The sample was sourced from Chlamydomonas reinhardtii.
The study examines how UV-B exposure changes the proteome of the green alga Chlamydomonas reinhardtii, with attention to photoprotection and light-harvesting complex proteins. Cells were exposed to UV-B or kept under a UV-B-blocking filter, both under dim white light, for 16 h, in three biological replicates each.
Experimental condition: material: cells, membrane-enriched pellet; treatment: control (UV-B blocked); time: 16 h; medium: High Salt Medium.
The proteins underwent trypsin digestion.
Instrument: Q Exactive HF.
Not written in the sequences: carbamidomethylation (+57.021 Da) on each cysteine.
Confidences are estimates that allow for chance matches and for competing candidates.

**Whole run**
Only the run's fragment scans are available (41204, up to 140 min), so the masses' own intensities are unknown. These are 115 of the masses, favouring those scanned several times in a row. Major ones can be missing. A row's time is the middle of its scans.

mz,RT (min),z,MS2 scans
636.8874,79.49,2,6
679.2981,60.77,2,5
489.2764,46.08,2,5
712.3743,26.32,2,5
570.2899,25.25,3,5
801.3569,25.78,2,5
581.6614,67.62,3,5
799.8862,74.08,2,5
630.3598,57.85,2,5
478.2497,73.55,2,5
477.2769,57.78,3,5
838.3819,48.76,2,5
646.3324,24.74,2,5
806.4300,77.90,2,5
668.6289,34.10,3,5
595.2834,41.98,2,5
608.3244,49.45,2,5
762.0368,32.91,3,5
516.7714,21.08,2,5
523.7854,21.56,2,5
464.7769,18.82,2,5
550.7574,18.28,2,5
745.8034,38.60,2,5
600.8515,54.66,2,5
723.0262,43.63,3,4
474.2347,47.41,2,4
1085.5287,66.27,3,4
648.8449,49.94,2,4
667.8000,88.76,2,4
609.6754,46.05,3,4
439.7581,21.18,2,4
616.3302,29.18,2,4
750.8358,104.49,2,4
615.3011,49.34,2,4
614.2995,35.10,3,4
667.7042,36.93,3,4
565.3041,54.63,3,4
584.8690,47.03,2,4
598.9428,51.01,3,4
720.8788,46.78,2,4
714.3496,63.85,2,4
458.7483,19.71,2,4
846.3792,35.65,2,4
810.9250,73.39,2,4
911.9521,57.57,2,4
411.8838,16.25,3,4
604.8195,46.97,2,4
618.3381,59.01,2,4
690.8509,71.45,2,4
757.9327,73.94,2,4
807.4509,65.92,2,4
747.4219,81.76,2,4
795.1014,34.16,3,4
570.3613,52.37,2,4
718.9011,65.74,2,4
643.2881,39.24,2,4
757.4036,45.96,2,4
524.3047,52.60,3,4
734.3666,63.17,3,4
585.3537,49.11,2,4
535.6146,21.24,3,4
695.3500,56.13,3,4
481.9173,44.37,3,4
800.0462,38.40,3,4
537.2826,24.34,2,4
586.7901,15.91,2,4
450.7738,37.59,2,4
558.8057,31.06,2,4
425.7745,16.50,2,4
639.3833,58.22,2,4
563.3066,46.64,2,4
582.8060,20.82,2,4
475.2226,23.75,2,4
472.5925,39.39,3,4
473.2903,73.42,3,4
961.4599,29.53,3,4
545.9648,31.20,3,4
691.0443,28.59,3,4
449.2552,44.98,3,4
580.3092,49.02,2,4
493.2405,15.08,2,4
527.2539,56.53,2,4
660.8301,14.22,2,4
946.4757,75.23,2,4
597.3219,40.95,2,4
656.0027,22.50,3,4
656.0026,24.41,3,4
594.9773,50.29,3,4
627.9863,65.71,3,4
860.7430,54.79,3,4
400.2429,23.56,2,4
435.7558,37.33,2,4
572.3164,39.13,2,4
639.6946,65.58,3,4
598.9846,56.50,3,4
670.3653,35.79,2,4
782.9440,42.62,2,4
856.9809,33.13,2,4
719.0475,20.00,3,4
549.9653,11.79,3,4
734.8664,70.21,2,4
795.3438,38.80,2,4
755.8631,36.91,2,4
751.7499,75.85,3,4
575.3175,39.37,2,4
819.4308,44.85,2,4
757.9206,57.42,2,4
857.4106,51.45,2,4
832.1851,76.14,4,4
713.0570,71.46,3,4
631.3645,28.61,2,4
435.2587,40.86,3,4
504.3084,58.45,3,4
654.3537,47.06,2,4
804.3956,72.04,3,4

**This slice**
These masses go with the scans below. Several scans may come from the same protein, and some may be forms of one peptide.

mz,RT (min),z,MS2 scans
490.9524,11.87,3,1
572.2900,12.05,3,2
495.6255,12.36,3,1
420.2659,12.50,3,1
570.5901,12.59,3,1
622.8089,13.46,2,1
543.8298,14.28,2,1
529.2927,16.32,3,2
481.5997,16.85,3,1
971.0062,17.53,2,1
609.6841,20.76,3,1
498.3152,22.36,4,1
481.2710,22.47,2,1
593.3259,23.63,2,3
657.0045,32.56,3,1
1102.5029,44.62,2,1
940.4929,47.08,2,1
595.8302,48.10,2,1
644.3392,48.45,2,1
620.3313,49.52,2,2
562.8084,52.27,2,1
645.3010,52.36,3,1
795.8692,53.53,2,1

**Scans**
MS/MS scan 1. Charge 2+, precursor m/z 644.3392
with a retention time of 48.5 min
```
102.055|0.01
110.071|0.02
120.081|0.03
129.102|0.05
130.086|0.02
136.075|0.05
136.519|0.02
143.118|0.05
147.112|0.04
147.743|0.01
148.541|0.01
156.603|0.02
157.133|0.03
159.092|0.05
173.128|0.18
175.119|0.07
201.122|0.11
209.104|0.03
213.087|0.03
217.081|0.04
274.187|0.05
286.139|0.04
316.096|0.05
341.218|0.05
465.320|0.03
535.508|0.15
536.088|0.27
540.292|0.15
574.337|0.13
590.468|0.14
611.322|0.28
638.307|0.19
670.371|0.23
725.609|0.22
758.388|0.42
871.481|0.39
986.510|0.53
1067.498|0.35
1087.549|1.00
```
ID: SITDLFAHEVR, 0.99
From: Uncharacterized protein (CHLRE_04g221400v5, A8ISV8)
Peak identities:
```
102.055|0.01 [immonium E]
110.071|0.02 [immonium H]
120.081|0.03 [immonium F]
129.102|0.05 [n/a]
130.086|0.02 [n/a]
136.075|0.05 [n/a]
136.519|0.02 [n/a]
143.118|0.05 [n/a]
147.112|0.04 [n/a]
147.743|0.01 [n/a]
148.541|0.01 [n/a]
156.603|0.02 [n/a]
157.133|0.03 [n/a]
159.092|0.05 [n/a]
173.128|0.18 [a2]
175.119|0.07 [y1]
201.122|0.11 [b2]
209.104|0.03 [AH internal]
213.087|0.03 [n/a]
217.081|0.04 [TD internal]
274.187|0.05 [y2]
286.139|0.04 [n/a]
316.096|0.05 [n/a]
341.218|0.05 [n/a]
465.320|0.03 [n/a]
535.508|0.15 [n/a]
536.088|0.27 [n/a]
540.292|0.15 [y4]
574.337|0.13 [n/a]
590.468|0.14 [n/a]
611.322|0.28 [y5]
638.307|0.19 [n/a]
670.371|0.23 [n/a]
725.609|0.22 [n/a]
758.388|0.42 [y6]
871.481|0.39 [y7]
986.510|0.53 [y8]
1067.498|0.35 [n/a]
1087.549|1.00 [y9]
```

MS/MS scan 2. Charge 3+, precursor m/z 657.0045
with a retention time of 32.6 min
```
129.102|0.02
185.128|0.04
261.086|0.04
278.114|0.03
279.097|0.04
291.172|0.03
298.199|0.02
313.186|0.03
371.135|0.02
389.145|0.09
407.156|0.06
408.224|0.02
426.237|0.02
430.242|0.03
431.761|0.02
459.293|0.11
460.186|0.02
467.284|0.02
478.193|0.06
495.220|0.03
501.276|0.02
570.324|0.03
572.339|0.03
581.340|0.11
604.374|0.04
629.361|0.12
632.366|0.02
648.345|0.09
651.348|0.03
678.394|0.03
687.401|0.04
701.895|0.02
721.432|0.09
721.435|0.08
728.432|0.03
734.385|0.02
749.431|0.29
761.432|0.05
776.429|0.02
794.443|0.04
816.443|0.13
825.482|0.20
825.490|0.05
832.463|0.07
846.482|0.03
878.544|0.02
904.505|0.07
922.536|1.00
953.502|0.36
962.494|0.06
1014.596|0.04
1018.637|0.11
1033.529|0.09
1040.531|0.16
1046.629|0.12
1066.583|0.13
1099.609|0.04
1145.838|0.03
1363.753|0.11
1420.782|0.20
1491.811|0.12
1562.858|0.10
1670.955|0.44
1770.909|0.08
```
ID: (fo)-YSQAAGPSLIHEVEPSKK, 0.85
From: Uncharacterized protein (CHLRE_01g002500v5, A0A2K3E4T1)
Peak identities:
```
129.102|0.02 [y1-H2O]
185.128|0.04 [n/a]
261.086|0.04 [b2-H2O]
278.114|0.03 [n/a]
279.097|0.04 [b2]
291.172|0.03 [n/a]
298.199|0.02 [n/a]
313.186|0.03 [PSK internal]
371.135|0.02 [n/a]
389.145|0.09 [b3-H2O]
407.156|0.06 [b3]
408.224|0.02 [n/a]
426.237|0.02 [n/a]
430.242|0.03 [n/a]
431.761|0.02 [n/a]
459.293|0.11 [y4]
460.186|0.02 [b4-H2O]
467.284|0.02 [n/a]
478.193|0.06 [b4]
495.220|0.03 [HEVE internal]
501.276|0.02 [n/a]
570.324|0.03 [y5-H2O]
572.339|0.03 [n/a]
581.340|0.11 [n/a]
604.374|0.04 [n/a]
629.361|0.12 [n/a]
632.366|0.02 [n/a]
648.345|0.09 [n/a]
651.348|0.03 [n/a]
678.394|0.03 [n/a]
687.401|0.04 [y6]
701.895|0.02 [n/a]
721.432|0.09 [n/a]
721.435|0.08 [n/a]
728.432|0.03 [n/a]
734.385|0.02 [n/a]
749.431|0.29 [n/a]
761.432|0.05 [n/a]
776.429|0.02 [n/a]
794.443|0.04 [n/a]
816.443|0.13 [y7]
825.482|0.20 [n/a]
825.490|0.05 [n/a]
832.463|0.07 [n/a]
846.482|0.03 [n/a]
878.544|0.02 [n/a]
904.505|0.07 [n/a]
922.536|1.00 [n/a]
953.502|0.36 [y8]
962.494|0.06 [n/a]
1014.596|0.04 [n/a]
1018.637|0.11 [n/a]
1033.529|0.09 [n/a]
1040.531|0.16 [n/a]
1046.629|0.12 [n/a]
1066.583|0.13 [y9]
1099.609|0.04 [n/a]
1145.838|0.03 [n/a]
1363.753|0.11 [y12]
1420.782|0.20 [y13]
1491.811|0.12 [y14]
1562.858|0.10 [y15]
1670.955|0.44 [n/a]
1770.909|0.08 [n/a]
```

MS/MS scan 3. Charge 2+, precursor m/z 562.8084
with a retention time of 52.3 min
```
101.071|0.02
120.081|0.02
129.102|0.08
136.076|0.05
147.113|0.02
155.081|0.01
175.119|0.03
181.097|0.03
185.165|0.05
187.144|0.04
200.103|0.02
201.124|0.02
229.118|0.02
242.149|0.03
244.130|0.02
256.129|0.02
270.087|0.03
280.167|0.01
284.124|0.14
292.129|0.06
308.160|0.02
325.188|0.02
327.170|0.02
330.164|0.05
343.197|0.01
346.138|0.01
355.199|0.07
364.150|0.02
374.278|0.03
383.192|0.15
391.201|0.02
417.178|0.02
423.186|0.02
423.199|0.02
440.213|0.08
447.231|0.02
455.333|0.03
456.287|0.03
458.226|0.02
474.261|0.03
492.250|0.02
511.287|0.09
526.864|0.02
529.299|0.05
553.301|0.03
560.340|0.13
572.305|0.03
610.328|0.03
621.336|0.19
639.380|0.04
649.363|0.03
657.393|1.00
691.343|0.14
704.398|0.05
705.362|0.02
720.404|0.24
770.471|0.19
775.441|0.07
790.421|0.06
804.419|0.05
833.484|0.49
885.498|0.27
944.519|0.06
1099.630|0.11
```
ID: YQIVFGLER, 0.99
From: Uncharacterized protein (CHLRE_02g141100v5, A8J0N1)
Peak identities:
```
101.071|0.02 [immonium Q]
120.081|0.02 [immonium F]
129.102|0.08 [n/a]
136.076|0.05 [immonium Y]
147.113|0.02 [n/a]
155.081|0.01 [n/a]
175.119|0.03 [y1]
181.097|0.03 [n/a]
185.165|0.05 [n/a]
187.144|0.04 [n/a]
200.103|0.02 [n/a]
201.124|0.02 [n/a]
229.118|0.02 [n/a]
242.149|0.03 [n/a]
244.130|0.02 [n/a]
256.129|0.02 [n/a]
270.087|0.03 [n/a]
280.167|0.01 [n/a]
284.124|0.14 [n/a]
292.129|0.06 [b2]
308.160|0.02 [n/a]
325.188|0.02 [n/a]
327.170|0.02 [n/a]
330.164|0.05 [n/a]
343.197|0.01 [n/a]
346.138|0.01 [n/a]
355.199|0.07 [n/a]
364.150|0.02 [n/a]
374.278|0.03 [n/a]
383.192|0.15 [n/a]
391.201|0.02 [n/a]
417.178|0.02 [n/a]
423.186|0.02 [n/a]
423.199|0.02 [n/a]
440.213|0.08 [n/a]
447.231|0.02 [n/a]
455.333|0.03 [n/a]
456.287|0.03 [n/a]
458.226|0.02 [n/a]
474.261|0.03 [n/a]
492.250|0.02 [n/a]
511.287|0.09 [n/a]
526.864|0.02 [n/a]
529.299|0.05 [n/a]
553.301|0.03 [n/a]
560.340|0.13 [n/a]
572.305|0.03 [n/a]
610.328|0.03 [n/a]
621.336|0.19 [y5]
639.380|0.04 [n/a]
649.363|0.03 [n/a]
657.393|1.00 [n/a]
691.343|0.14 [b6-NH3]
704.398|0.05 [n/a]
705.362|0.02 [n/a]
720.404|0.24 [y6]
770.471|0.19 [n/a]
775.441|0.07 [n/a]
790.421|0.06 [n/a]
804.419|0.05 [n/a]
833.484|0.49 [y7]
885.498|0.27 [n/a]
944.519|0.06 [y8-NH3]
1099.630|0.11 [n/a]
```
Likely interfering peptide: IVKDFTAQIQTLDIPGEVKK/4 at m/z 561.57, with 147.113 = y1, 374.278 = y3, 560.340 = y5, 657.393 = y6, 704.398 = b6, 885.498 = y8, 1099.630 = y10

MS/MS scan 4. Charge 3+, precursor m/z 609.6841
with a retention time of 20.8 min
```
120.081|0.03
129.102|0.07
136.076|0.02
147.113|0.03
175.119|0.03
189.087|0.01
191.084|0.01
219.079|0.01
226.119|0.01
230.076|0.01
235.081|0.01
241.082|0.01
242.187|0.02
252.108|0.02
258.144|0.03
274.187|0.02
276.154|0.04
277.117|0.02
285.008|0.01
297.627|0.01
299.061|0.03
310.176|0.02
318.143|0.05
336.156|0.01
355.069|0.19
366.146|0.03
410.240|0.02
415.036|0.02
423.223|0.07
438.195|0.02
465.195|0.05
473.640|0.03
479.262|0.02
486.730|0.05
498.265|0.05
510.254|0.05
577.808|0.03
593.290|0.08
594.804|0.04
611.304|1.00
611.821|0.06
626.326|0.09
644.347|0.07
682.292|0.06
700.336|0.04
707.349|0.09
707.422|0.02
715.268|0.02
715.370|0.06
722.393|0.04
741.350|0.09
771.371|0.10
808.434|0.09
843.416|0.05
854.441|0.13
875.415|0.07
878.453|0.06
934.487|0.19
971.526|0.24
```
ID: LKLANPGAKPGIEVEYK, 0.90
From: Uncharacterized protein (CHLRE_01g002500v5, A0A2K3E4T1)
Peak identities:
```
120.081|0.03 [n/a]
129.102|0.07 [y1-H2O]
136.076|0.02 [immonium Y]
147.113|0.03 [y1]
175.119|0.03 [n/a]
189.087|0.01 [n/a]
191.084|0.01 [n/a]
219.079|0.01 [n/a]
226.119|0.01 [n/a]
230.076|0.01 [n/a]
235.081|0.01 [n/a]
241.082|0.01 [n/a]
242.187|0.02 [b2]
252.108|0.02 [n/a]
258.144|0.03 [n/a]
274.187|0.02 [n/a]
276.154|0.04 [n/a]
277.117|0.02 [n/a]
285.008|0.01 [n/a]
297.627|0.01 [n/a]
299.061|0.03 [n/a]
310.176|0.02 [y2]
318.143|0.05 [n/a]
336.156|0.01 [n/a]
355.069|0.19 [n/a]
366.146|0.03 [n/a]
410.240|0.02 [n/a]
415.036|0.02 [n/a]
423.223|0.07 [n/a]
438.195|0.02 [n/a]
465.195|0.05 [n/a]
473.640|0.03 [n/a]
479.262|0.02 [n/a]
486.730|0.05 [n/a]
498.265|0.05 [n/a]
510.254|0.05 [n/a]
577.808|0.03 [n/a]
593.290|0.08 [n/a]
594.804|0.04 [n/a]
611.304|1.00 [n/a]
611.821|0.06 [n/a]
626.326|0.09 [n/a]
644.347|0.07 [y12(2+)]
682.292|0.06 [n/a]
700.336|0.04 [n/a]
707.349|0.09 [n/a]
707.422|0.02 [n/a]
715.268|0.02 [n/a]
715.370|0.06 [n/a]
722.393|0.04 [n/a]
741.350|0.09 [n/a]
771.371|0.10 [n/a]
808.434|0.09 [n/a]
843.416|0.05 [n/a]
854.441|0.13 [n/a]
875.415|0.07 [n/a]
878.453|0.06 [n/a]
934.487|0.19 [y8]
971.526|0.24 [n/a]
```

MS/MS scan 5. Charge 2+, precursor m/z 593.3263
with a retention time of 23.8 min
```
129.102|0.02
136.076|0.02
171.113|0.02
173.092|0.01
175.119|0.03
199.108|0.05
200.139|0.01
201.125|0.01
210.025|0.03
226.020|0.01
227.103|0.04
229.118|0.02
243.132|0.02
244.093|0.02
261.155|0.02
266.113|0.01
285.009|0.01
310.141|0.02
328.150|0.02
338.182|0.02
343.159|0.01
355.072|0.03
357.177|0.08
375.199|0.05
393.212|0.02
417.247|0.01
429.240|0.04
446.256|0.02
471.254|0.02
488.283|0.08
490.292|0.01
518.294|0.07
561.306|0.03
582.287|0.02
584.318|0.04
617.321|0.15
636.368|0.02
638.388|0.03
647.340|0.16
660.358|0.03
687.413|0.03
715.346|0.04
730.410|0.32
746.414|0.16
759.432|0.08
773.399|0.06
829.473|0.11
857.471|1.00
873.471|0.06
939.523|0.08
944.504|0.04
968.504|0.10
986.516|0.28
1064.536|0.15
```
ID: LDQVIELNGGK, 0.99
From: Uncharacterized protein (CHLRE_01g002500v5, A0A2K3E4T1)
Peak identities:
```
129.102|0.02 [y1-H2O]
136.076|0.02 [n/a]
171.113|0.02 [n/a]
173.092|0.01 [n/a]
175.119|0.03 [n/a]
199.108|0.05 [n/a]
200.139|0.01 [n/a]
201.125|0.01 [a2]
210.025|0.03 [n/a]
226.020|0.01 [n/a]
227.103|0.04 [n/a]
229.118|0.02 [b2]
243.132|0.02 [n/a]
244.093|0.02 [n/a]
261.155|0.02 [y3]
266.113|0.01 [n/a]
285.009|0.01 [n/a]
310.141|0.02 [n/a]
328.150|0.02 [n/a]
338.182|0.02 [n/a]
343.159|0.01 [DQV internal]
355.072|0.03 [n/a]
357.177|0.08 [b3]
375.199|0.05 [y4]
393.212|0.02 [n/a]
417.247|0.01 [n/a]
429.240|0.04 [n/a]
446.256|0.02 [n/a]
471.254|0.02 [y5-NH3]
488.283|0.08 [y5]
490.292|0.01 [n/a]
518.294|0.07 [n/a]
561.306|0.03 [n/a]
582.287|0.02 [n/a]
584.318|0.04 [precursor-H2O(2+)]
617.321|0.15 [y6]
636.368|0.02 [n/a]
638.388|0.03 [n/a]
647.340|0.16 [n/a]
660.358|0.03 [n/a]
687.413|0.03 [n/a]
715.346|0.04 [n/a]
730.410|0.32 [y7]
746.414|0.16 [n/a]
759.432|0.08 [n/a]
773.399|0.06 [n/a]
829.473|0.11 [y8]
857.471|1.00 [n/a]
873.471|0.06 [n/a]
939.523|0.08 [y9-H2O]
944.504|0.04 [n/a]
968.504|0.10 [n/a]
986.516|0.28 [n/a]
1064.536|0.15 [n/a]
```
Likely interfering peptide: TPEPIETLER/2 at m/z 592.81, with 175.119 = y1, 199.108 = b2, 328.150 = b3, 417.247 = y3, 518.294 = y4, 647.340 = y5, 857.471 = y7, 986.516 = y8

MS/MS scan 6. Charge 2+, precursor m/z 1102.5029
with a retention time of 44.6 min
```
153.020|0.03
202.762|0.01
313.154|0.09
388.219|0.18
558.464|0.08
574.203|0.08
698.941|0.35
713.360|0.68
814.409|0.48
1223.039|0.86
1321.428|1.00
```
ID: GTTAYCFETM(ox)LVTPNNPGSK, 0.60
From: Pherophorin-C1 protein (Q3HTK6), if the peptide is right
Peak identities:
```
153.020|0.03 [n/a]
202.762|0.01 [n/a]
313.154|0.09 [b4-H2O]
388.219|0.18 [y4]
558.464|0.08 [n/a]
574.203|0.08 [n/a]
698.941|0.35 [n/a]
713.360|0.68 [y7]
814.409|0.48 [y8]
1223.039|0.86 [n/a]
1321.428|1.00 [n/a]
```

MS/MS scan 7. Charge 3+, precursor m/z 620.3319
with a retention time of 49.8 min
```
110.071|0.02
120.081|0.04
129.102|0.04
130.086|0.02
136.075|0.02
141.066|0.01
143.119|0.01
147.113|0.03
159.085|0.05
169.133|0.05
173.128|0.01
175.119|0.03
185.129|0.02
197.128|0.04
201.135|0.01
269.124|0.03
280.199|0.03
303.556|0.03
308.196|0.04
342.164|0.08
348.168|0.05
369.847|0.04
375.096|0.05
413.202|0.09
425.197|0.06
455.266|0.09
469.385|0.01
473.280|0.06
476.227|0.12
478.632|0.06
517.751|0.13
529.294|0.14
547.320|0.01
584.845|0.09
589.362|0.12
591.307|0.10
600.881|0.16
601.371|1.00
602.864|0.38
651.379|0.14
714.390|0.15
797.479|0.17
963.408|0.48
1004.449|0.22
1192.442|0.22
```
ID: (pyro)-QVHGAKEDDVPVPPLFK, 0.85
From: Uncharacterized protein (CHLRE_02g141100v5, A8J0N1)
Peak identities:
```
110.071|0.02 [immonium H]
120.081|0.04 [immonium F]
129.102|0.04 [y1-H2O]
130.086|0.02 [y1-NH3]
136.075|0.02 [n/a]
141.066|0.01 [n/a]
143.119|0.01 [n/a]
147.113|0.03 [y1]
159.085|0.05 [n/a]
169.133|0.05 [VP-CO internal]
173.128|0.01 [n/a]
175.119|0.03 [n/a]
185.129|0.02 [n/a]
197.128|0.04 [VP internal]
201.135|0.01 [n/a]
269.124|0.03 [n/a]
280.199|0.03 [n/a]
303.556|0.03 [n/a]
308.196|0.04 [PPL internal]
342.164|0.08 [n/a]
348.168|0.05 [b3]
369.847|0.04 [n/a]
375.096|0.05 [n/a]
413.202|0.09 [n/a]
425.197|0.06 [n/a]
455.266|0.09 [PPLF internal]
469.385|0.01 [n/a]
473.280|0.06 [n/a]
476.227|0.12 [b5]
478.632|0.06 [n/a]
517.751|0.13 [n/a]
529.294|0.14 [n/a]
547.320|0.01 [n/a]
584.845|0.09 [n/a]
589.362|0.12 [n/a]
591.307|0.10 [n/a]
600.881|0.16 [n/a]
601.371|1.00 [y5]
602.864|0.38 [n/a]
651.379|0.14 [n/a]
714.390|0.15 [n/a]
797.479|0.17 [y7]
963.408|0.48 [b9]
1004.449|0.22 [n/a]
1192.442|0.22 [n/a]
```

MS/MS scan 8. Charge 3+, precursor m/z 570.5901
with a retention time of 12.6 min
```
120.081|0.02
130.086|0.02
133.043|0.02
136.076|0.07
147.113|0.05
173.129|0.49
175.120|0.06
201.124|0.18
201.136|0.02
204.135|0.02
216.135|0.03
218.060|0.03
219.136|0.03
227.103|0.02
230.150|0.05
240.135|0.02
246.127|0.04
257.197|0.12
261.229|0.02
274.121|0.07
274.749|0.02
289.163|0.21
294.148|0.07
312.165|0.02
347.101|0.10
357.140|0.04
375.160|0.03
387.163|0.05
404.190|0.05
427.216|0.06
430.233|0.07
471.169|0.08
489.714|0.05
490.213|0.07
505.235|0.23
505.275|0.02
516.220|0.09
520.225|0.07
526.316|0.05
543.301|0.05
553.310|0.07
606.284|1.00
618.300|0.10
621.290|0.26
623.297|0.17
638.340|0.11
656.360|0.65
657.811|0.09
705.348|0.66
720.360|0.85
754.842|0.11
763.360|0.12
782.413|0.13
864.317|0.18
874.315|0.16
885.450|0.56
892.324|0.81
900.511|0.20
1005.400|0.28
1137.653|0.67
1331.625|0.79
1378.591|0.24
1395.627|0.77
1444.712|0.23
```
ID: YGSAHTDCIVTTDGGR, 0.99
From: glutamate-5-semialdehyde dehydrogenase (CHLRE_03g146527v5, A0A2K3DVH9)
Peak identities:
```
120.081|0.02 [n/a]
130.086|0.02 [n/a]
133.043|0.02 [immonium C(cam)]
136.076|0.07 [immonium Y]
147.113|0.05 [n/a]
173.129|0.49 [n/a]
175.120|0.06 [y1]
201.124|0.18 [n/a]
201.136|0.02 [n/a]
204.135|0.02 [n/a]
216.135|0.03 [n/a]
218.060|0.03 [n/a]
219.136|0.03 [n/a]
227.103|0.02 [n/a]
230.150|0.05 [n/a]
240.135|0.02 [n/a]
246.127|0.04 [n/a]
257.197|0.12 [n/a]
261.229|0.02 [n/a]
274.121|0.07 [n/a]
274.749|0.02 [n/a]
289.163|0.21 [y3]
294.148|0.07 [n/a]
312.165|0.02 [n/a]
347.101|0.10 [n/a]
357.140|0.04 [n/a]
375.160|0.03 [n/a]
387.163|0.05 [y4-NH3]
404.190|0.05 [y4]
427.216|0.06 [n/a]
430.233|0.07 [n/a]
471.169|0.08 [n/a]
489.714|0.05 [n/a]
490.213|0.07 [n/a]
505.235|0.23 [y5]
505.275|0.02 [n/a]
516.220|0.09 [b5]
520.225|0.07 [n/a]
526.316|0.05 [n/a]
543.301|0.05 [n/a]
553.310|0.07 [n/a]
606.284|1.00 [y6]
618.300|0.10 [n/a]
621.290|0.26 [n/a]
623.297|0.17 [n/a]
638.340|0.11 [n/a]
656.360|0.65 [n/a]
657.811|0.09 [n/a]
705.348|0.66 [y7]
720.360|0.85 [n/a]
754.842|0.11 [n/a]
763.360|0.12 [n/a]
782.413|0.13 [n/a]
864.317|0.18 [n/a]
874.315|0.16 [b8-H2O]
885.450|0.56 [n/a]
892.324|0.81 [b8]
900.511|0.20 [n/a]
1005.400|0.28 [b9]
1137.653|0.67 [n/a]
1331.625|0.79 [y12]
1378.591|0.24 [n/a]
1395.627|0.77 [n/a]
1444.712|0.23 [n/a]
```

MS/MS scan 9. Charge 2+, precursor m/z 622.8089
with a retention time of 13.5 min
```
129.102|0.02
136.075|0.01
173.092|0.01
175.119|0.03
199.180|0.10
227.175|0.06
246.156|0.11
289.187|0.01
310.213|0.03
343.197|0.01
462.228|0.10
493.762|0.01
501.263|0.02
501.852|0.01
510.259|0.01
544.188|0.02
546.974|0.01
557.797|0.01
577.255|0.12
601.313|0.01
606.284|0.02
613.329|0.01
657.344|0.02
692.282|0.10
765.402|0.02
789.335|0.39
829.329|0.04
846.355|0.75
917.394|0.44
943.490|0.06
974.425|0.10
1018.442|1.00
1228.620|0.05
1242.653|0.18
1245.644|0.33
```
ID: LITAGPDDTDAR, 0.99
From: PBP domain-containing protein (CHLRE_15g635067v5, A0A2K3CWD5)
Peak identities:
```
129.102|0.02 [n/a]
136.075|0.01 [n/a]
173.092|0.01 [TA internal]
175.119|0.03 [y1]
199.180|0.10 [a2]
227.175|0.06 [b2]
246.156|0.11 [y2]
289.187|0.01 [n/a]
310.213|0.03 [b3-H2O]
343.197|0.01 [ITAG internal]
462.228|0.10 [y4]
493.762|0.01 [n/a]
501.263|0.02 [n/a]
501.852|0.01 [n/a]
510.259|0.01 [n/a]
544.188|0.02 [PDDTD internal]
546.974|0.01 [n/a]
557.797|0.01 [n/a]
577.255|0.12 [y5]
601.313|0.01 [n/a]
606.284|0.02 [n/a]
613.329|0.01 [n/a]
657.344|0.02 [n/a]
692.282|0.10 [y6]
765.402|0.02 [n/a]
789.335|0.39 [y7]
829.329|0.04 [y8-NH3]
846.355|0.75 [y8]
917.394|0.44 [y9]
943.490|0.06 [n/a]
974.425|0.10 [n/a]
1018.442|1.00 [y10]
1228.620|0.05 [n/a]
1242.653|0.18 [n/a]
1245.644|0.33 [n/a]
```

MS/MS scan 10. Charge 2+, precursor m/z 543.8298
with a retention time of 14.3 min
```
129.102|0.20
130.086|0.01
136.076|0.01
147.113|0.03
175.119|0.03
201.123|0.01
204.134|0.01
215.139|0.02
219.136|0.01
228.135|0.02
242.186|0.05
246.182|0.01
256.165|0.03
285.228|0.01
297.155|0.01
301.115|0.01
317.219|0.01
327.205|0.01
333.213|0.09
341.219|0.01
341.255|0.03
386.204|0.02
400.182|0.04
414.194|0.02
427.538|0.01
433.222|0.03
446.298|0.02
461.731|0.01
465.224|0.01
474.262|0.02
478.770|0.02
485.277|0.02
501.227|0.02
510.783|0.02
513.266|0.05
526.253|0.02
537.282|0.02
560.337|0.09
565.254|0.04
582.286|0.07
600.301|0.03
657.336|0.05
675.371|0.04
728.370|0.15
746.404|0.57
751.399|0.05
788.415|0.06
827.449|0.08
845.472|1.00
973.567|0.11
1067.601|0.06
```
ID: LKVADNISVK, 0.99
From: Uncharacterized protein (CHLRE_01g002500v5, A0A2K3E4T1)
Peak identities:
```
129.102|0.20 [y1-H2O]
130.086|0.01 [y1-NH3]
136.076|0.01 [n/a]
147.113|0.03 [y1]
175.119|0.03 [n/a]
201.123|0.01 [IS internal]
204.134|0.01 [n/a]
215.139|0.02 [n/a]
219.136|0.01 [n/a]
228.135|0.02 [NI internal]
242.186|0.05 [b2]
246.182|0.01 [y2]
256.165|0.03 [n/a]
285.228|0.01 [n/a]
297.155|0.01 [n/a]
301.115|0.01 [ADN internal]
317.219|0.01 [n/a]
327.205|0.01 [n/a]
333.213|0.09 [y3]
341.219|0.01 [n/a]
341.255|0.03 [b3]
386.204|0.02 [n/a]
400.182|0.04 [VADN internal]
414.194|0.02 [n/a]
427.538|0.01 [n/a]
433.222|0.03 [n/a]
446.298|0.02 [y4]
461.731|0.01 [n/a]
465.224|0.01 [n/a]
474.262|0.02 [n/a]
478.770|0.02 [y9-NH3(2+)]
485.277|0.02 [n/a]
501.227|0.02 [n/a]
510.783|0.02 [n/a]
513.266|0.05 [n/a]
526.253|0.02 [n/a]
537.282|0.02 [n/a]
560.337|0.09 [y5]
565.254|0.04 [n/a]
582.286|0.07 [n/a]
600.301|0.03 [n/a]
657.336|0.05 [n/a]
675.371|0.04 [y6]
728.370|0.15 [n/a]
746.404|0.57 [y7]
751.399|0.05 [n/a]
788.415|0.06 [n/a]
827.449|0.08 [n/a]
845.472|1.00 [y8]
973.567|0.11 [y9]
1067.601|0.06 [n/a]
```

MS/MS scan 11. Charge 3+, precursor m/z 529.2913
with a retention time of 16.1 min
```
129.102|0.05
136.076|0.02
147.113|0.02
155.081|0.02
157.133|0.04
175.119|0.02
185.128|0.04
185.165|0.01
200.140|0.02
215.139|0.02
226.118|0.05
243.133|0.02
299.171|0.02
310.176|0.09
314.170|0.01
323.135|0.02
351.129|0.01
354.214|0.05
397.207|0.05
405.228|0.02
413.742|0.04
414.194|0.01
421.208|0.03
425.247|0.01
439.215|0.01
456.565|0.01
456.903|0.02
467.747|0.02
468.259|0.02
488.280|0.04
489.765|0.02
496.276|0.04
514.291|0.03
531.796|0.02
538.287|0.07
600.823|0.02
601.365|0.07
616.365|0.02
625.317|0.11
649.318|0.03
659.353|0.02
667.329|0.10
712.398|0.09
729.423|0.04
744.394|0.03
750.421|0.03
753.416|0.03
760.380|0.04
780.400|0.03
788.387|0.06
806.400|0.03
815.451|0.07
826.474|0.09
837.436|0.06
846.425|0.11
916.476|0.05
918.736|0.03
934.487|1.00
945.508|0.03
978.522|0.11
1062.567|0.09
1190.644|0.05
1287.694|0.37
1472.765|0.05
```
Against scan 4, this peptide measures about 241.18 Da lighter. Shared peaks include that scan's y1, y2 and y8.
ID: LANPGAKPGIEVEYK, 0.99
From: Uncharacterized protein (CHLRE_01g002500v5, A0A2K3E4T1)
Peak identities:
```
129.102|0.05 [y1-H2O]
136.076|0.02 [immonium Y]
147.113|0.02 [y1]
155.081|0.02 [PG internal]
157.133|0.04 [a2]
175.119|0.02 [n/a]
185.128|0.04 [b2]
185.165|0.01 [n/a]
200.140|0.02 [AK internal]
215.139|0.02 [IE-CO internal]
226.118|0.05 [PGA internal]
243.133|0.02 [IE internal]
299.171|0.02 [b3]
310.176|0.09 [y2]
314.170|0.01 [n/a]
323.135|0.02 [n/a]
351.129|0.01 [n/a]
354.214|0.05 [PGAK internal]
397.207|0.05 [PGIE internal]
405.228|0.02 [n/a]
413.742|0.04 [n/a]
414.194|0.01 [n/a]
421.208|0.03 [y3-H2O]
425.247|0.01 [n/a]
439.215|0.01 [y3]
456.565|0.01 [n/a]
456.903|0.02 [n/a]
467.747|0.02 [y8(2+)]
468.259|0.02 [n/a]
488.280|0.04 [n/a]
489.765|0.02 [n/a]
496.276|0.04 [PGIEV internal]
514.291|0.03 [n/a]
531.796|0.02 [y9(2+)]
538.287|0.07 [y4]
600.823|0.02 [n/a]
601.365|0.07 [n/a]
616.365|0.02 [n/a]
625.317|0.11 [PGIEVE internal]
649.318|0.03 [y5-H2O]
659.353|0.02 [n/a]
667.329|0.10 [y5]
712.398|0.09 [n/a]
729.423|0.04 [n/a]
744.394|0.03 [n/a]
750.421|0.03 [n/a]
753.416|0.03 [n/a]
760.380|0.04 [n/a]
780.400|0.03 [n/a]
788.387|0.06 [n/a]
806.400|0.03 [n/a]
815.451|0.07 [n/a]
826.474|0.09 [n/a]
837.436|0.06 [y7]
846.425|0.11 [n/a]
916.476|0.05 [y8-H2O]
918.736|0.03 [n/a]
934.487|1.00 [y8]
945.508|0.03 [n/a]
978.522|0.11 [n/a]
1062.567|0.09 [n/a]
1190.644|0.05 [y11]
1287.694|0.37 [y12]
1472.765|0.05 [y14]
```

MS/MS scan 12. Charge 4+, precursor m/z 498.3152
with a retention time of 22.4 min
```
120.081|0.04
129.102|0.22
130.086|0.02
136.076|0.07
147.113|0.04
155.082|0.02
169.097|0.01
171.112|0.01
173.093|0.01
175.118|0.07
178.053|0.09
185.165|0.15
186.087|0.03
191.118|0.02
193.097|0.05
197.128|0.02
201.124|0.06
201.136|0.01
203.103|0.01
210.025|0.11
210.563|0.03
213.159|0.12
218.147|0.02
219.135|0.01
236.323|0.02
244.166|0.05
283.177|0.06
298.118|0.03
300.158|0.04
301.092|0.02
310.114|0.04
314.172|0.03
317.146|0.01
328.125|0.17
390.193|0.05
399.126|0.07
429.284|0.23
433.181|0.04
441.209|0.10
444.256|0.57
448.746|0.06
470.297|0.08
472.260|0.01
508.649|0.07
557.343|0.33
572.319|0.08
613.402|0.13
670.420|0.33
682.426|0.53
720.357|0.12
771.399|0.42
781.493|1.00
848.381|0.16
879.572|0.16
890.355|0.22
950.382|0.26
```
ID: DLKIVAEVKPGKVAGLKPK, 0.45
From: Uncharacterized protein (CHLRE_01g002500v5, A0A2K3E4T1), if the peptide is right
Peak identities:
```
120.081|0.04 [n/a]
129.102|0.22 [y1-H2O]
130.086|0.02 [y1-NH3]
136.076|0.07 [n/a]
147.113|0.04 [y1]
155.082|0.02 [n/a]
169.097|0.01 [n/a]
171.112|0.01 [n/a]
173.093|0.01 [n/a]
175.118|0.07 [n/a]
178.053|0.09 [n/a]
185.165|0.15 [n/a]
186.087|0.03 [n/a]
191.118|0.02 [n/a]
193.097|0.05 [n/a]
197.128|0.02 [n/a]
201.124|0.06 [a2]
201.136|0.01 [n/a]
203.103|0.01 [n/a]
210.025|0.11 [n/a]
210.563|0.03 [n/a]
213.159|0.12 [n/a]
218.147|0.02 [n/a]
219.135|0.01 [n/a]
236.323|0.02 [n/a]
244.166|0.05 [y2]
283.177|0.06 [n/a]
298.118|0.03 [n/a]
300.158|0.04 [n/a]
301.092|0.02 [n/a]
310.114|0.04 [n/a]
314.172|0.03 [n/a]
317.146|0.01 [n/a]
328.125|0.17 [n/a]
390.193|0.05 [n/a]
399.126|0.07 [n/a]
429.284|0.23 [n/a]
433.181|0.04 [n/a]
441.209|0.10 [n/a]
444.256|0.57 [n/a]
448.746|0.06 [n/a]
470.297|0.08 [b4]
472.260|0.01 [n/a]
508.649|0.07 [n/a]
557.343|0.33 [n/a]
572.319|0.08 [n/a]
613.402|0.13 [y6]
670.420|0.33 [n/a]
682.426|0.53 [n/a]
720.357|0.12 [n/a]
771.399|0.42 [n/a]
781.493|1.00 [n/a]
848.381|0.16 [n/a]
879.572|0.16 [n/a]
890.355|0.22 [n/a]
950.382|0.26 [n/a]
```

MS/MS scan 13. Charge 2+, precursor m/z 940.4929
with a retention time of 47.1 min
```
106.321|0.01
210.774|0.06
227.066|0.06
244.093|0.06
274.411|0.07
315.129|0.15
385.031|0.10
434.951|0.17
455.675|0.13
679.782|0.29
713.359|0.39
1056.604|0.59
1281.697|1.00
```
ID: DQAAAAAPQPELLDVSGVK, 0.60
From: S1 motif domain-containing protein (CHLRE_10g428750v5, A0A2K3D9Q2), if the peptide is right
Peak identities:
```
106.321|0.01 [n/a]
210.774|0.06 [n/a]
227.066|0.06 [b2-NH3]
244.093|0.06 [b2]
274.411|0.07 [n/a]
315.129|0.15 [b3]
385.031|0.10 [n/a]
434.951|0.17 [n/a]
455.675|0.13 [n/a]
679.782|0.29 [n/a]
713.359|0.39 [n/a]
1056.604|0.59 [y10]
1281.697|1.00 [y12]
```

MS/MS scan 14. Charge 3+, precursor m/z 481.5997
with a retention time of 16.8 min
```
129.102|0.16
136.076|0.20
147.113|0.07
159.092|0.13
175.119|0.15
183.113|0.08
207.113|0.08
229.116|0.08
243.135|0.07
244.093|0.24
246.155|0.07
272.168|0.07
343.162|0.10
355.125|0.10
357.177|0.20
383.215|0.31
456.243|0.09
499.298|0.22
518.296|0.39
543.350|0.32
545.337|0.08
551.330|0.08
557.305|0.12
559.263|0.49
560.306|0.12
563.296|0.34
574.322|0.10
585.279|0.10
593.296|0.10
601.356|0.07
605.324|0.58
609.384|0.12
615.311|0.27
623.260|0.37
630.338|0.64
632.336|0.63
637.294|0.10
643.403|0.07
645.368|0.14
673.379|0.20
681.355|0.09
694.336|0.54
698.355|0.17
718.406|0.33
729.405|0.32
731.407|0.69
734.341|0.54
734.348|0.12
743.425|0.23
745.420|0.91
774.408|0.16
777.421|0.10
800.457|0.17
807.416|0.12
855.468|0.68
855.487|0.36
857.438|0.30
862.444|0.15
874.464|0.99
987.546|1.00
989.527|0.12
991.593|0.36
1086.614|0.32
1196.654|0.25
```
Relative to scan 5, the neutral mass is about 257.14 Da heavier. The peaks in common include that scan's b2 and b3. Shifted by that mass: scan 5's y3 to 518.296 (y5 here), y4 to 632.336 (y6 here), y5 to 745.420 (y7 here), y6 to 874.464 (y8 here), y7 to 987.546 (y9 here).
ID: LDQVIELNGGKEK, 0.99
From: Uncharacterized protein (CHLRE_01g002500v5, A0A2K3E4T1)
Peak identities:
```
129.102|0.16 [y1-H2O]
136.076|0.20 [n/a]
147.113|0.07 [y1]
159.092|0.13 [n/a]
175.119|0.15 [n/a]
183.113|0.08 [n/a]
207.113|0.08 [n/a]
229.116|0.08 [b2]
243.135|0.07 [n/a]
244.093|0.24 [n/a]
246.155|0.07 [n/a]
272.168|0.07 [n/a]
343.162|0.10 [DQV internal]
355.125|0.10 [n/a]
357.177|0.20 [b3]
383.215|0.31 [n/a]
456.243|0.09 [b4]
499.298|0.22 [n/a]
518.296|0.39 [y5]
543.350|0.32 [n/a]
545.337|0.08 [n/a]
551.330|0.08 [n/a]
557.305|0.12 [n/a]
559.263|0.49 [n/a]
560.306|0.12 [n/a]
563.296|0.34 [n/a]
574.322|0.10 [n/a]
585.279|0.10 [n/a]
593.296|0.10 [n/a]
601.356|0.07 [n/a]
605.324|0.58 [n/a]
609.384|0.12 [n/a]
615.311|0.27 [y6-NH3]
623.260|0.37 [n/a]
630.338|0.64 [n/a]
632.336|0.63 [y6]
637.294|0.10 [n/a]
643.403|0.07 [n/a]
645.368|0.14 [n/a]
673.379|0.20 [n/a]
681.355|0.09 [n/a]
694.336|0.54 [n/a]
698.355|0.17 [n/a]
718.406|0.33 [n/a]
729.405|0.32 [n/a]
731.407|0.69 [n/a]
734.341|0.54 [n/a]
734.348|0.12 [n/a]
743.425|0.23 [n/a]
745.420|0.91 [y7]
774.408|0.16 [n/a]
777.421|0.10 [n/a]
800.457|0.17 [n/a]
807.416|0.12 [n/a]
855.468|0.68 [n/a]
855.487|0.36 [n/a]
857.438|0.30 [y8-NH3]
862.444|0.15 [n/a]
874.464|0.99 [y8]
987.546|1.00 [y9]
989.527|0.12 [n/a]
991.593|0.36 [n/a]
1086.614|0.32 [y10]
1196.654|0.25 [y11-H2O]
```

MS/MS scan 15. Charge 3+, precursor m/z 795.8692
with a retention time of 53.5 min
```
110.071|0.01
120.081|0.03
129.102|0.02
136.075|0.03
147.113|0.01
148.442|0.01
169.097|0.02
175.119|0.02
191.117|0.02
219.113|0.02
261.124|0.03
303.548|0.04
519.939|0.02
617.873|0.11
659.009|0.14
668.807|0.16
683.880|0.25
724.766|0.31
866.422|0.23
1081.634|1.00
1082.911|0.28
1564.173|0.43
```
ID: unassigned

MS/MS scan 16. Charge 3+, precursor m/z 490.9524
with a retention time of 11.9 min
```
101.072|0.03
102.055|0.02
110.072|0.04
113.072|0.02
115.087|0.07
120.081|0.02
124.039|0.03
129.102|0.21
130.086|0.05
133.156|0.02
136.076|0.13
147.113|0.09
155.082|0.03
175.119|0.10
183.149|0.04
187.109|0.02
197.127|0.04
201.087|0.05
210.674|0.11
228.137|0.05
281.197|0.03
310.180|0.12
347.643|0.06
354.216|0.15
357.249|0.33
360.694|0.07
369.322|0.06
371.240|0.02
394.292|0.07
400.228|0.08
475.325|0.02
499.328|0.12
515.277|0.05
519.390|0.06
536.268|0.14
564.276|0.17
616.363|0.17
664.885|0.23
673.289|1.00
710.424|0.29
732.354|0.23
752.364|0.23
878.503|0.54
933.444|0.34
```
ID: AAPPKQPAGGPAAPIK, 0.90
From: Uncharacterized protein (CHLRE_03g170350v5, A0A2K3DX15)
Peak identities:
```
101.072|0.03 [immonium Q]
102.055|0.02 [n/a]
110.072|0.04 [n/a]
113.072|0.02 [n/a]
115.087|0.07 [a2]
120.081|0.02 [n/a]
124.039|0.03 [n/a]
129.102|0.21 [y1-H2O]
130.086|0.05 [y1-NH3]
133.156|0.02 [n/a]
136.076|0.13 [n/a]
147.113|0.09 [y1]
155.082|0.03 [n/a]
175.119|0.10 [n/a]
183.149|0.04 [n/a]
187.109|0.02 [n/a]
197.127|0.04 [n/a]
201.087|0.05 [n/a]
210.674|0.11 [n/a]
228.137|0.05 [n/a]
281.197|0.03 [n/a]
310.180|0.12 [n/a]
347.643|0.06 [n/a]
354.216|0.15 [PKQ internal]
357.249|0.33 [y3]
360.694|0.07 [n/a]
369.322|0.06 [n/a]
371.240|0.02 [n/a]
394.292|0.07 [n/a]
400.228|0.08 [n/a]
475.325|0.02 [n/a]
499.328|0.12 [y5]
515.277|0.05 [n/a]
519.390|0.06 [n/a]
536.268|0.14 [n/a]
564.276|0.17 [n/a]
616.363|0.17 [y13(2+)]
664.885|0.23 [y14(2+)]
673.289|1.00 [n/a]
710.424|0.29 [y8]
732.354|0.23 [n/a]
752.364|0.23 [n/a]
878.503|0.54 [y10]
933.444|0.34 [n/a]
```

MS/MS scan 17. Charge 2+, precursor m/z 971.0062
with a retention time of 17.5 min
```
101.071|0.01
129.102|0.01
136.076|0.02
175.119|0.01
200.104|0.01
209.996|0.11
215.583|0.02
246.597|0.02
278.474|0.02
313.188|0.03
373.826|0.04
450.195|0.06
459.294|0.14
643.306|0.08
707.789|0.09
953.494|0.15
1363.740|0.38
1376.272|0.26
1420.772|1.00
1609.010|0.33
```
Compared with scan 2, this peptide measures about 27.99 Da lighter. Recurring here: that scan's y4, y8, y12 and y13. Shifted by that mass: that scan's b4 to 450.195.
ID: YSQAAGPSLIHEVEPSKK, 0.90
From: Uncharacterized protein (CHLRE_01g002500v5, A0A2K3E4T1)
Peak identities:
```
101.071|0.01 [immonium Q]
129.102|0.01 [y1-H2O]
136.076|0.02 [immonium Y]
175.119|0.01 [n/a]
200.104|0.01 [n/a]
209.996|0.11 [n/a]
215.583|0.02 [n/a]
246.597|0.02 [n/a]
278.474|0.02 [n/a]
313.188|0.03 [n/a]
373.826|0.04 [n/a]
450.195|0.06 [b4]
459.294|0.14 [y4]
643.306|0.08 [n/a]
707.789|0.09 [n/a]
953.494|0.15 [y8]
1363.740|0.38 [y12]
1376.272|0.26 [n/a]
1420.772|1.00 [y13]
1609.010|0.33 [n/a]
```

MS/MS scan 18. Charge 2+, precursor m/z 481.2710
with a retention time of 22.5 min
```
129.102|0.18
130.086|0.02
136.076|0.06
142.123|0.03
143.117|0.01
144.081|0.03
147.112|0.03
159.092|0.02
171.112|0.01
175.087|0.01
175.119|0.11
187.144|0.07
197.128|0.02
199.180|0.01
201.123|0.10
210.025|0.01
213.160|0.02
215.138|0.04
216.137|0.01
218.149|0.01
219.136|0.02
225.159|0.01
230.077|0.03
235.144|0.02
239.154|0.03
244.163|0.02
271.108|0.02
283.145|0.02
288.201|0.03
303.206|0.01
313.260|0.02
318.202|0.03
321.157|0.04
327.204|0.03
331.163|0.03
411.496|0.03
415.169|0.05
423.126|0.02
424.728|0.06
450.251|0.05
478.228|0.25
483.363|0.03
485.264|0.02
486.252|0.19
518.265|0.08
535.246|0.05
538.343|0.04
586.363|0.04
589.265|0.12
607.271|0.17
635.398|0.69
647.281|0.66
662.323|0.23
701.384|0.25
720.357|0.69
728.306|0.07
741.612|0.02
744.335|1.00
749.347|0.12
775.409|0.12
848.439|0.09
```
ID: LKLEFD(-h2o)SK, 0.75 / LKLEFDS(-h2o)K, 0.15
Localization is not certain.
From: Uncharacterized protein (CHLRE_01g002500v5, A0A2K3E4T1)
Peak identities (best match):
```
129.102|0.18 [y1-H2O]
130.086|0.02 [y1-NH3]
136.076|0.06 [n/a]
142.123|0.03 [n/a]
143.117|0.01 [n/a]
144.081|0.03 [n/a]
147.112|0.03 [y1]
159.092|0.02 [n/a]
171.112|0.01 [n/a]
175.087|0.01 [n/a]
175.119|0.11 [n/a]
187.144|0.07 [n/a]
197.128|0.02 [n/a]
199.180|0.01 [n/a]
201.123|0.10 [n/a]
210.025|0.01 [n/a]
213.160|0.02 [n/a]
215.138|0.04 [n/a]
216.137|0.01 [y2-H2O]
218.149|0.01 [n/a]
219.136|0.02 [n/a]
225.159|0.01 [b2-NH3]
230.077|0.03 [n/a]
235.144|0.02 [n/a]
239.154|0.03 [n/a]
244.163|0.02 [n/a]
271.108|0.02 [n/a]
283.145|0.02 [n/a]
288.201|0.03 [n/a]
303.206|0.01 [n/a]
313.260|0.02 [n/a]
318.202|0.03 [n/a]
321.157|0.04 [n/a]
327.204|0.03 [n/a]
331.163|0.03 [y3]
411.496|0.03 [n/a]
415.169|0.05 [n/a]
423.126|0.02 [n/a]
424.728|0.06 [y7(2+)]
450.251|0.05 [n/a]
478.228|0.25 [y4]
483.363|0.03 [n/a]
485.264|0.02 [n/a]
486.252|0.19 [n/a]
518.265|0.08 [n/a]
535.246|0.05 [n/a]
538.343|0.04 [n/a]
586.363|0.04 [n/a]
589.265|0.12 [y5-H2O]
607.271|0.17 [y5]
635.398|0.69 [n/a]
647.281|0.66 [n/a]
662.323|0.23 [n/a]
701.384|0.25 [n/a]
720.357|0.69 [y6]
728.306|0.07 [n/a]
741.612|0.02 [n/a]
744.335|1.00 [n/a]
749.347|0.12 [n/a]
775.409|0.12 [n/a]
848.439|0.09 [y7]
```

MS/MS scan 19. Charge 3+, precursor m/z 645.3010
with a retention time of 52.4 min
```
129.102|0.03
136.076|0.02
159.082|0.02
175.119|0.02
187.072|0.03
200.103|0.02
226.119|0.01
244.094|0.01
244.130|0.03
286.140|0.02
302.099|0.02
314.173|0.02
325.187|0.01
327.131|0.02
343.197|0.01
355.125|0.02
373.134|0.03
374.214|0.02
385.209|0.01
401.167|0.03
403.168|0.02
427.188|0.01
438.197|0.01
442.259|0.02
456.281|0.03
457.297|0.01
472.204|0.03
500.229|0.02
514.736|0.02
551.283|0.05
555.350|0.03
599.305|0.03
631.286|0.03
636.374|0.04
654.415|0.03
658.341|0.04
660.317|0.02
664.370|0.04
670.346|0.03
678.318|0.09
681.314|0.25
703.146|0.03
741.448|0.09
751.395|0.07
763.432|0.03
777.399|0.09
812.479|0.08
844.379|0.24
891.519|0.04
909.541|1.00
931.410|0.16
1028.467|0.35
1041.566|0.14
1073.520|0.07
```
ID: KFSWEVEPSYCFQAR, 0.99
From: Uncharacterized protein (CHLRE_01g002500v5, A0A2K3E4T1)
Peak identities:
```
129.102|0.03 [n/a]
136.076|0.02 [immonium Y]
159.082|0.02 [n/a]
175.119|0.02 [y1]
187.072|0.03 [n/a]
200.103|0.02 [n/a]
226.119|0.01 [n/a]
244.094|0.01 [n/a]
244.130|0.03 [n/a]
286.140|0.02 [n/a]
302.099|0.02 [n/a]
314.173|0.02 [n/a]
325.187|0.01 [n/a]
327.131|0.02 [n/a]
343.197|0.01 [n/a]
355.125|0.02 [n/a]
373.134|0.03 [n/a]
374.214|0.02 [y3]
385.209|0.01 [n/a]
401.167|0.03 [n/a]
403.168|0.02 [n/a]
427.188|0.01 [n/a]
438.197|0.01 [n/a]
442.259|0.02 [n/a]
456.281|0.03 [n/a]
457.297|0.01 [n/a]
472.204|0.03 [n/a]
500.229|0.02 [n/a]
514.736|0.02 [y8(2+)]
551.283|0.05 [n/a]
555.350|0.03 [n/a]
599.305|0.03 [n/a]
631.286|0.03 [n/a]
636.374|0.04 [n/a]
654.415|0.03 [n/a]
658.341|0.04 [n/a]
660.317|0.02 [b5-H2O]
664.370|0.04 [n/a]
670.346|0.03 [n/a]
678.318|0.09 [b5]
681.314|0.25 [y5]
703.146|0.03 [n/a]
741.448|0.09 [n/a]
751.395|0.07 [n/a]
763.432|0.03 [n/a]
777.399|0.09 [b6]
812.479|0.08 [n/a]
844.379|0.24 [y6]
891.519|0.04 [n/a]
909.541|1.00 [n/a]
931.410|0.16 [y7]
1028.467|0.35 [y8]
1041.566|0.14 [n/a]
1073.520|0.07 [n/a]
```

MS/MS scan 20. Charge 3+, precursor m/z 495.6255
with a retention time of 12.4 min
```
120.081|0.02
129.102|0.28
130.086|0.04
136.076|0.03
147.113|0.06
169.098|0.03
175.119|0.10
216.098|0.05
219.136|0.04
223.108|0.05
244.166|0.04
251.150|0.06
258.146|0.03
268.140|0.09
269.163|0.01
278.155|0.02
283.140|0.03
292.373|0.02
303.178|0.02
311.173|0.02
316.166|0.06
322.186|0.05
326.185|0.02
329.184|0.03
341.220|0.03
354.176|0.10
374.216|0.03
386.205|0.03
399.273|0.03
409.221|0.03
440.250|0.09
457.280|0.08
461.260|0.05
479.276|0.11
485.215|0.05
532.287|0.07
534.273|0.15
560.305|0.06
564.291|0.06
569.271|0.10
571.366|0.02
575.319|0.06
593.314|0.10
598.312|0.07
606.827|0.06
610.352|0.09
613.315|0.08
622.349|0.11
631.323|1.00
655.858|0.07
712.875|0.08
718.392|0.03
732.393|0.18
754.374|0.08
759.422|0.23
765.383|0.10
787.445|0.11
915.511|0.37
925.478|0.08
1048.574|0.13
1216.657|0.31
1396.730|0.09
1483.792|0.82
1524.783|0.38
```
ID: KITNIGVKPAGGAMK, 0.99
From: Pherophorin-C1 protein (Q3HTK6)
Peak identities:
```
120.081|0.02 [n/a]
129.102|0.28 [y1-H2O]
130.086|0.04 [y1-NH3]
136.076|0.03 [n/a]
147.113|0.06 [y1]
169.098|0.03 [n/a]
175.119|0.10 [n/a]
216.098|0.05 [n/a]
219.136|0.04 [n/a]
223.108|0.05 [n/a]
244.166|0.04 [n/a]
251.150|0.06 [n/a]
258.146|0.03 [n/a]
268.140|0.09 [n/a]
269.163|0.01 [n/a]
278.155|0.02 [y2]
283.140|0.03 [PAGG internal]
292.373|0.02 [n/a]
303.178|0.02 [n/a]
311.173|0.02 [ITN-H2O internal]
316.166|0.06 [y7(2+)]
322.186|0.05 [n/a]
326.185|0.02 [n/a]
329.184|0.03 [ITN internal]
341.220|0.03 [n/a]
354.176|0.10 [PAGGA internal]
374.216|0.03 [n/a]
386.205|0.03 [TNIG internal]
399.273|0.03 [n/a]
409.221|0.03 [n/a]
440.250|0.09 [b4-NH3]
457.280|0.08 [b4]
461.260|0.05 [n/a]
479.276|0.11 [n/a]
485.215|0.05 [n/a]
532.287|0.07 [n/a]
534.273|0.15 [y6]
560.305|0.06 [n/a]
564.291|0.06 [n/a]
569.271|0.10 [n/a]
571.366|0.02 [n/a]
575.319|0.06 [n/a]
593.314|0.10 [n/a]
598.312|0.07 [n/a]
606.827|0.06 [n/a]
610.352|0.09 [b6-NH3]
613.315|0.08 [n/a]
622.349|0.11 [y13(2+)]
631.323|1.00 [y7]
655.858|0.07 [n/a]
712.875|0.08 [n/a]
718.392|0.03 [n/a]
732.393|0.18 [n/a]
754.374|0.08 [n/a]
759.422|0.23 [y8]
765.383|0.10 [n/a]
787.445|0.11 [n/a]
915.511|0.37 [y10]
925.478|0.08 [n/a]
1048.574|0.13 [n/a]
1216.657|0.31 [n/a]
1396.730|0.09 [n/a]
1483.792|0.82 [n/a]
1524.783|0.38 [n/a]
```

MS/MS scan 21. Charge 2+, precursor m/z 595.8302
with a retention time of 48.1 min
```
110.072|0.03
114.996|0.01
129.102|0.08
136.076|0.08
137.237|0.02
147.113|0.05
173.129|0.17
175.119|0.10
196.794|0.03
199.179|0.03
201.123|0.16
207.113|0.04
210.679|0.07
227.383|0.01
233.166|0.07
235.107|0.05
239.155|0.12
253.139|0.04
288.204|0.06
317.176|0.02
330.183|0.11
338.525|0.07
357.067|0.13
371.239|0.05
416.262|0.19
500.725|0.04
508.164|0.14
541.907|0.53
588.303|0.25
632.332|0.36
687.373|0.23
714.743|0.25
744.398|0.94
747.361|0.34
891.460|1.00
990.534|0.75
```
ID: SIVFGVGDAGLR, 0.99
From: Uncharacterized protein (CHLRE_03g170350v5, A0A2K3DX15)
Peak identities:
```
110.072|0.03 [n/a]
114.996|0.01 [n/a]
129.102|0.08 [n/a]
136.076|0.08 [n/a]
137.237|0.02 [n/a]
147.113|0.05 [n/a]
173.129|0.17 [a2]
175.119|0.10 [y1]
196.794|0.03 [n/a]
199.179|0.03 [n/a]
201.123|0.16 [b2]
207.113|0.04 [n/a]
210.679|0.07 [n/a]
227.383|0.01 [n/a]
233.166|0.07 [n/a]
235.107|0.05 [n/a]
239.155|0.12 [n/a]
253.139|0.04 [n/a]
288.204|0.06 [y2]
317.176|0.02 [n/a]
330.183|0.11 [n/a]
338.525|0.07 [n/a]
357.067|0.13 [n/a]
371.239|0.05 [n/a]
416.262|0.19 [y4]
500.725|0.04 [n/a]
508.164|0.14 [n/a]
541.907|0.53 [n/a]
588.303|0.25 [y6]
632.332|0.36 [n/a]
687.373|0.23 [y7]
714.743|0.25 [n/a]
744.398|0.94 [y8]
747.361|0.34 [n/a]
891.460|1.00 [y9]
990.534|0.75 [y10]
```

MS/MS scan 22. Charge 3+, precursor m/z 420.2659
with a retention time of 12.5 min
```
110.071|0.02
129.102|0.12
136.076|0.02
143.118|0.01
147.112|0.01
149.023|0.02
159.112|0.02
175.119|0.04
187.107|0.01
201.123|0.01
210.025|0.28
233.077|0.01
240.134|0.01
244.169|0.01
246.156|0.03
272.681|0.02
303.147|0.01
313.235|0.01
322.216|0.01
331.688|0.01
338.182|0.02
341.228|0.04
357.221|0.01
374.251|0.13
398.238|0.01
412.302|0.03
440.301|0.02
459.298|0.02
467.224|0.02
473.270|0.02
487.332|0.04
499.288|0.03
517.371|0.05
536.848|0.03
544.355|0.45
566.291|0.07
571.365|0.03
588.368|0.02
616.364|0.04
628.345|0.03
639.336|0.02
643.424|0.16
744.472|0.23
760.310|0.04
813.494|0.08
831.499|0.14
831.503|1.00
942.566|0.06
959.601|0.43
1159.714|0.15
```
ID: VSLKSTVGIKAR, 0.99
From: Uncharacterized protein (CHLRE_01g002500v5, A0A2K3E4T1)
Peak identities:
```
110.071|0.02 [n/a]
129.102|0.12 [n/a]
136.076|0.02 [n/a]
143.118|0.01 [n/a]
147.112|0.01 [n/a]
149.023|0.02 [n/a]
159.112|0.02 [a2]
175.119|0.04 [y1]
187.107|0.01 [b2]
201.123|0.01 [SL internal]
210.025|0.28 [n/a]
233.077|0.01 [n/a]
240.134|0.01 [n/a]
244.169|0.01 [y4(2+)]
246.156|0.03 [y2]
272.681|0.02 [y5(2+)]
303.147|0.01 [n/a]
313.235|0.01 [n/a]
322.216|0.01 [y6(2+)]
331.688|0.01 [n/a]
338.182|0.02 [n/a]
341.228|0.04 [n/a]
357.221|0.01 [y3-NH3]
374.251|0.13 [y3]
398.238|0.01 [n/a]
412.302|0.03 [n/a]
440.301|0.02 [n/a]
459.298|0.02 [n/a]
467.224|0.02 [n/a]
473.270|0.02 [n/a]
487.332|0.04 [y4]
499.288|0.03 [n/a]
517.371|0.05 [n/a]
536.848|0.03 [y10(2+)]
544.355|0.45 [y5]
566.291|0.07 [n/a]
571.365|0.03 [n/a]
588.368|0.02 [a6]
616.364|0.04 [b6]
628.345|0.03 [n/a]
639.336|0.02 [n/a]
643.424|0.16 [y6]
744.472|0.23 [y7]
760.310|0.04 [n/a]
813.494|0.08 [y8-H2O]
831.499|0.14 [n/a]
831.503|1.00 [y8]
942.566|0.06 [y9-NH3]
959.601|0.43 [y9]
1159.714|0.15 [y11]
```

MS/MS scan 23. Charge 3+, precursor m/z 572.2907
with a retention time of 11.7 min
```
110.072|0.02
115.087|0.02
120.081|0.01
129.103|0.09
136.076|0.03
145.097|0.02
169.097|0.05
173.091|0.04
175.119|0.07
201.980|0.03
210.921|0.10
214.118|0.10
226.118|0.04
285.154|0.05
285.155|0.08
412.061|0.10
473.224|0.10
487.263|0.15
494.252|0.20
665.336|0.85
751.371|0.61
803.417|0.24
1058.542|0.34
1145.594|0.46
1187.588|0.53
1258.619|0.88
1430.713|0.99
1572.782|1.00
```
ID: AAAATAAEAAAGGAGGGASRR, 0.90
From: Midasin (CHLRE_03g161800v5, A0A2K3DWG3)
Peak identities:
```
110.072|0.02 [n/a]
115.087|0.02 [a2]
120.081|0.01 [n/a]
129.103|0.09 [n/a]
136.076|0.03 [n/a]
145.097|0.02 [AT-CO internal]
169.097|0.05 [n/a]
173.091|0.04 [AT internal]
175.119|0.07 [y1]
201.980|0.03 [n/a]
210.921|0.10 [n/a]
214.118|0.10 [b3]
226.118|0.04 [n/a]
285.154|0.05 [n/a]
285.155|0.08 [b4]
412.061|0.10 [n/a]
473.224|0.10 [n/a]
487.263|0.15 [n/a]
494.252|0.20 [y12(2+)]
665.336|0.85 [y16(2+)]
751.371|0.61 [y18(2+)]
803.417|0.24 [n/a]
1058.542|0.34 [y13]
1145.594|0.46 [n/a]
1187.588|0.53 [y14]
1258.619|0.88 [y15]
1430.713|0.99 [y17]
1572.782|1.00 [y19]
```

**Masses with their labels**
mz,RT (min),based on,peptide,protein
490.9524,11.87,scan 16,AAPPKQPAGGPAAPIK,Uncharacterized protein (A0A2K3DX15)
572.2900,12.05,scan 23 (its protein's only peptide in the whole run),AAAATAAEAAAGGAGGGASRR,Midasin (A0A2K3DWG3) (rests on one peptide)
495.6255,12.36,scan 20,KITNIGVKPAGGAMK,Pherophorin-C1 protein (Q3HTK6)
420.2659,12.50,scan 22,VSLKSTVGIKAR,Uncharacterized protein (A0A2K3E4T1)
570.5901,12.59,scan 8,YGSAHTDCIVTTDGGR,glutamate-5-semialdehyde dehydrogenase (A0A2K3DVH9)
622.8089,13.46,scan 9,LITAGPDDTDAR,PBP domain-containing protein (A0A2K3CWD5)
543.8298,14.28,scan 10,LKVADNISVK,Uncharacterized protein (A0A2K3E4T1)
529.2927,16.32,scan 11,LANPGAKPGIEVEYK,Uncharacterized protein (A0A2K3E4T1)
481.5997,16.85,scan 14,LDQVIELNGGKEK,Uncharacterized protein (A0A2K3E4T1)
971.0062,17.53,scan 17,YSQAAGPSLIHEVEPSKK,Uncharacterized protein (A0A2K3E4T1)
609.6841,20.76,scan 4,LKLANPGAKPGIEVEYK,Uncharacterized protein (A0A2K3E4T1)
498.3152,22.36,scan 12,DLKIVAEVKPGKVAGLKPK (only a guess),"Uncharacterized protein (A0A2K3E4T1), if the peptide is right"
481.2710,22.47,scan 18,LKLEFD(-h2o)SK (site uncertain),Uncharacterized protein (A0A2K3E4T1)
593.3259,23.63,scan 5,LDQVIELNGGK,Uncharacterized protein (A0A2K3E4T1)
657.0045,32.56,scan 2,(fo)-YSQAAGPSLIHEVEPSKK,Uncharacterized protein (A0A2K3E4T1)
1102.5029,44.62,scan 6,GTTAYCFETM(ox)LVTPNNPGSK (uncertain),"Pherophorin-C1 protein (Q3HTK6), if the peptide is right"
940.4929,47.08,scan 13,DQAAAAAPQPELLDVSGVK (uncertain),"S1 motif domain-containing protein (A0A2K3D9Q2), if the peptide is right"
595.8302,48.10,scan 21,SIVFGVGDAGLR,Uncharacterized protein (A0A2K3DX15)
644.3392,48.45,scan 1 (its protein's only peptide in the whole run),SITDLFAHEVR,Uncharacterized protein (A8ISV8) (rests on one peptide)
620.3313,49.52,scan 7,(pyro)-QVHGAKEDDVPVPPLFK,Uncharacterized protein (A8J0N1)
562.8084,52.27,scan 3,YQIVFGLER,Uncharacterized protein (A8J0N1)
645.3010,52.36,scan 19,KFSWEVEPSYCFQAR,Uncharacterized protein (A0A2K3E4T1)
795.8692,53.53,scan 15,unknown,-

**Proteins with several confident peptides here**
- Scans 2, 4, 5, 10, 11, 14, 17, 18, 19 and 22: 9 peptides of Uncharacterized protein (CHLRE_01g002500v5, A0A2K3E4T1). These scans cover residues 23-49, 105-119, 123-143 and 169-198 of its 243 residues. Scan 12 may belong here too.
- Scans 3 and 7: 2 peptides of Uncharacterized protein (CHLRE_02g141100v5, A8J0N1). These scans cover residues 320-336 and 353-361 of its 404 residues.
- Scans 16 and 21: 2 peptides of Uncharacterized protein (CHLRE_03g170350v5, A0A2K3DX15). These scans cover residues 6-21 and 89-100 of its 457 residues.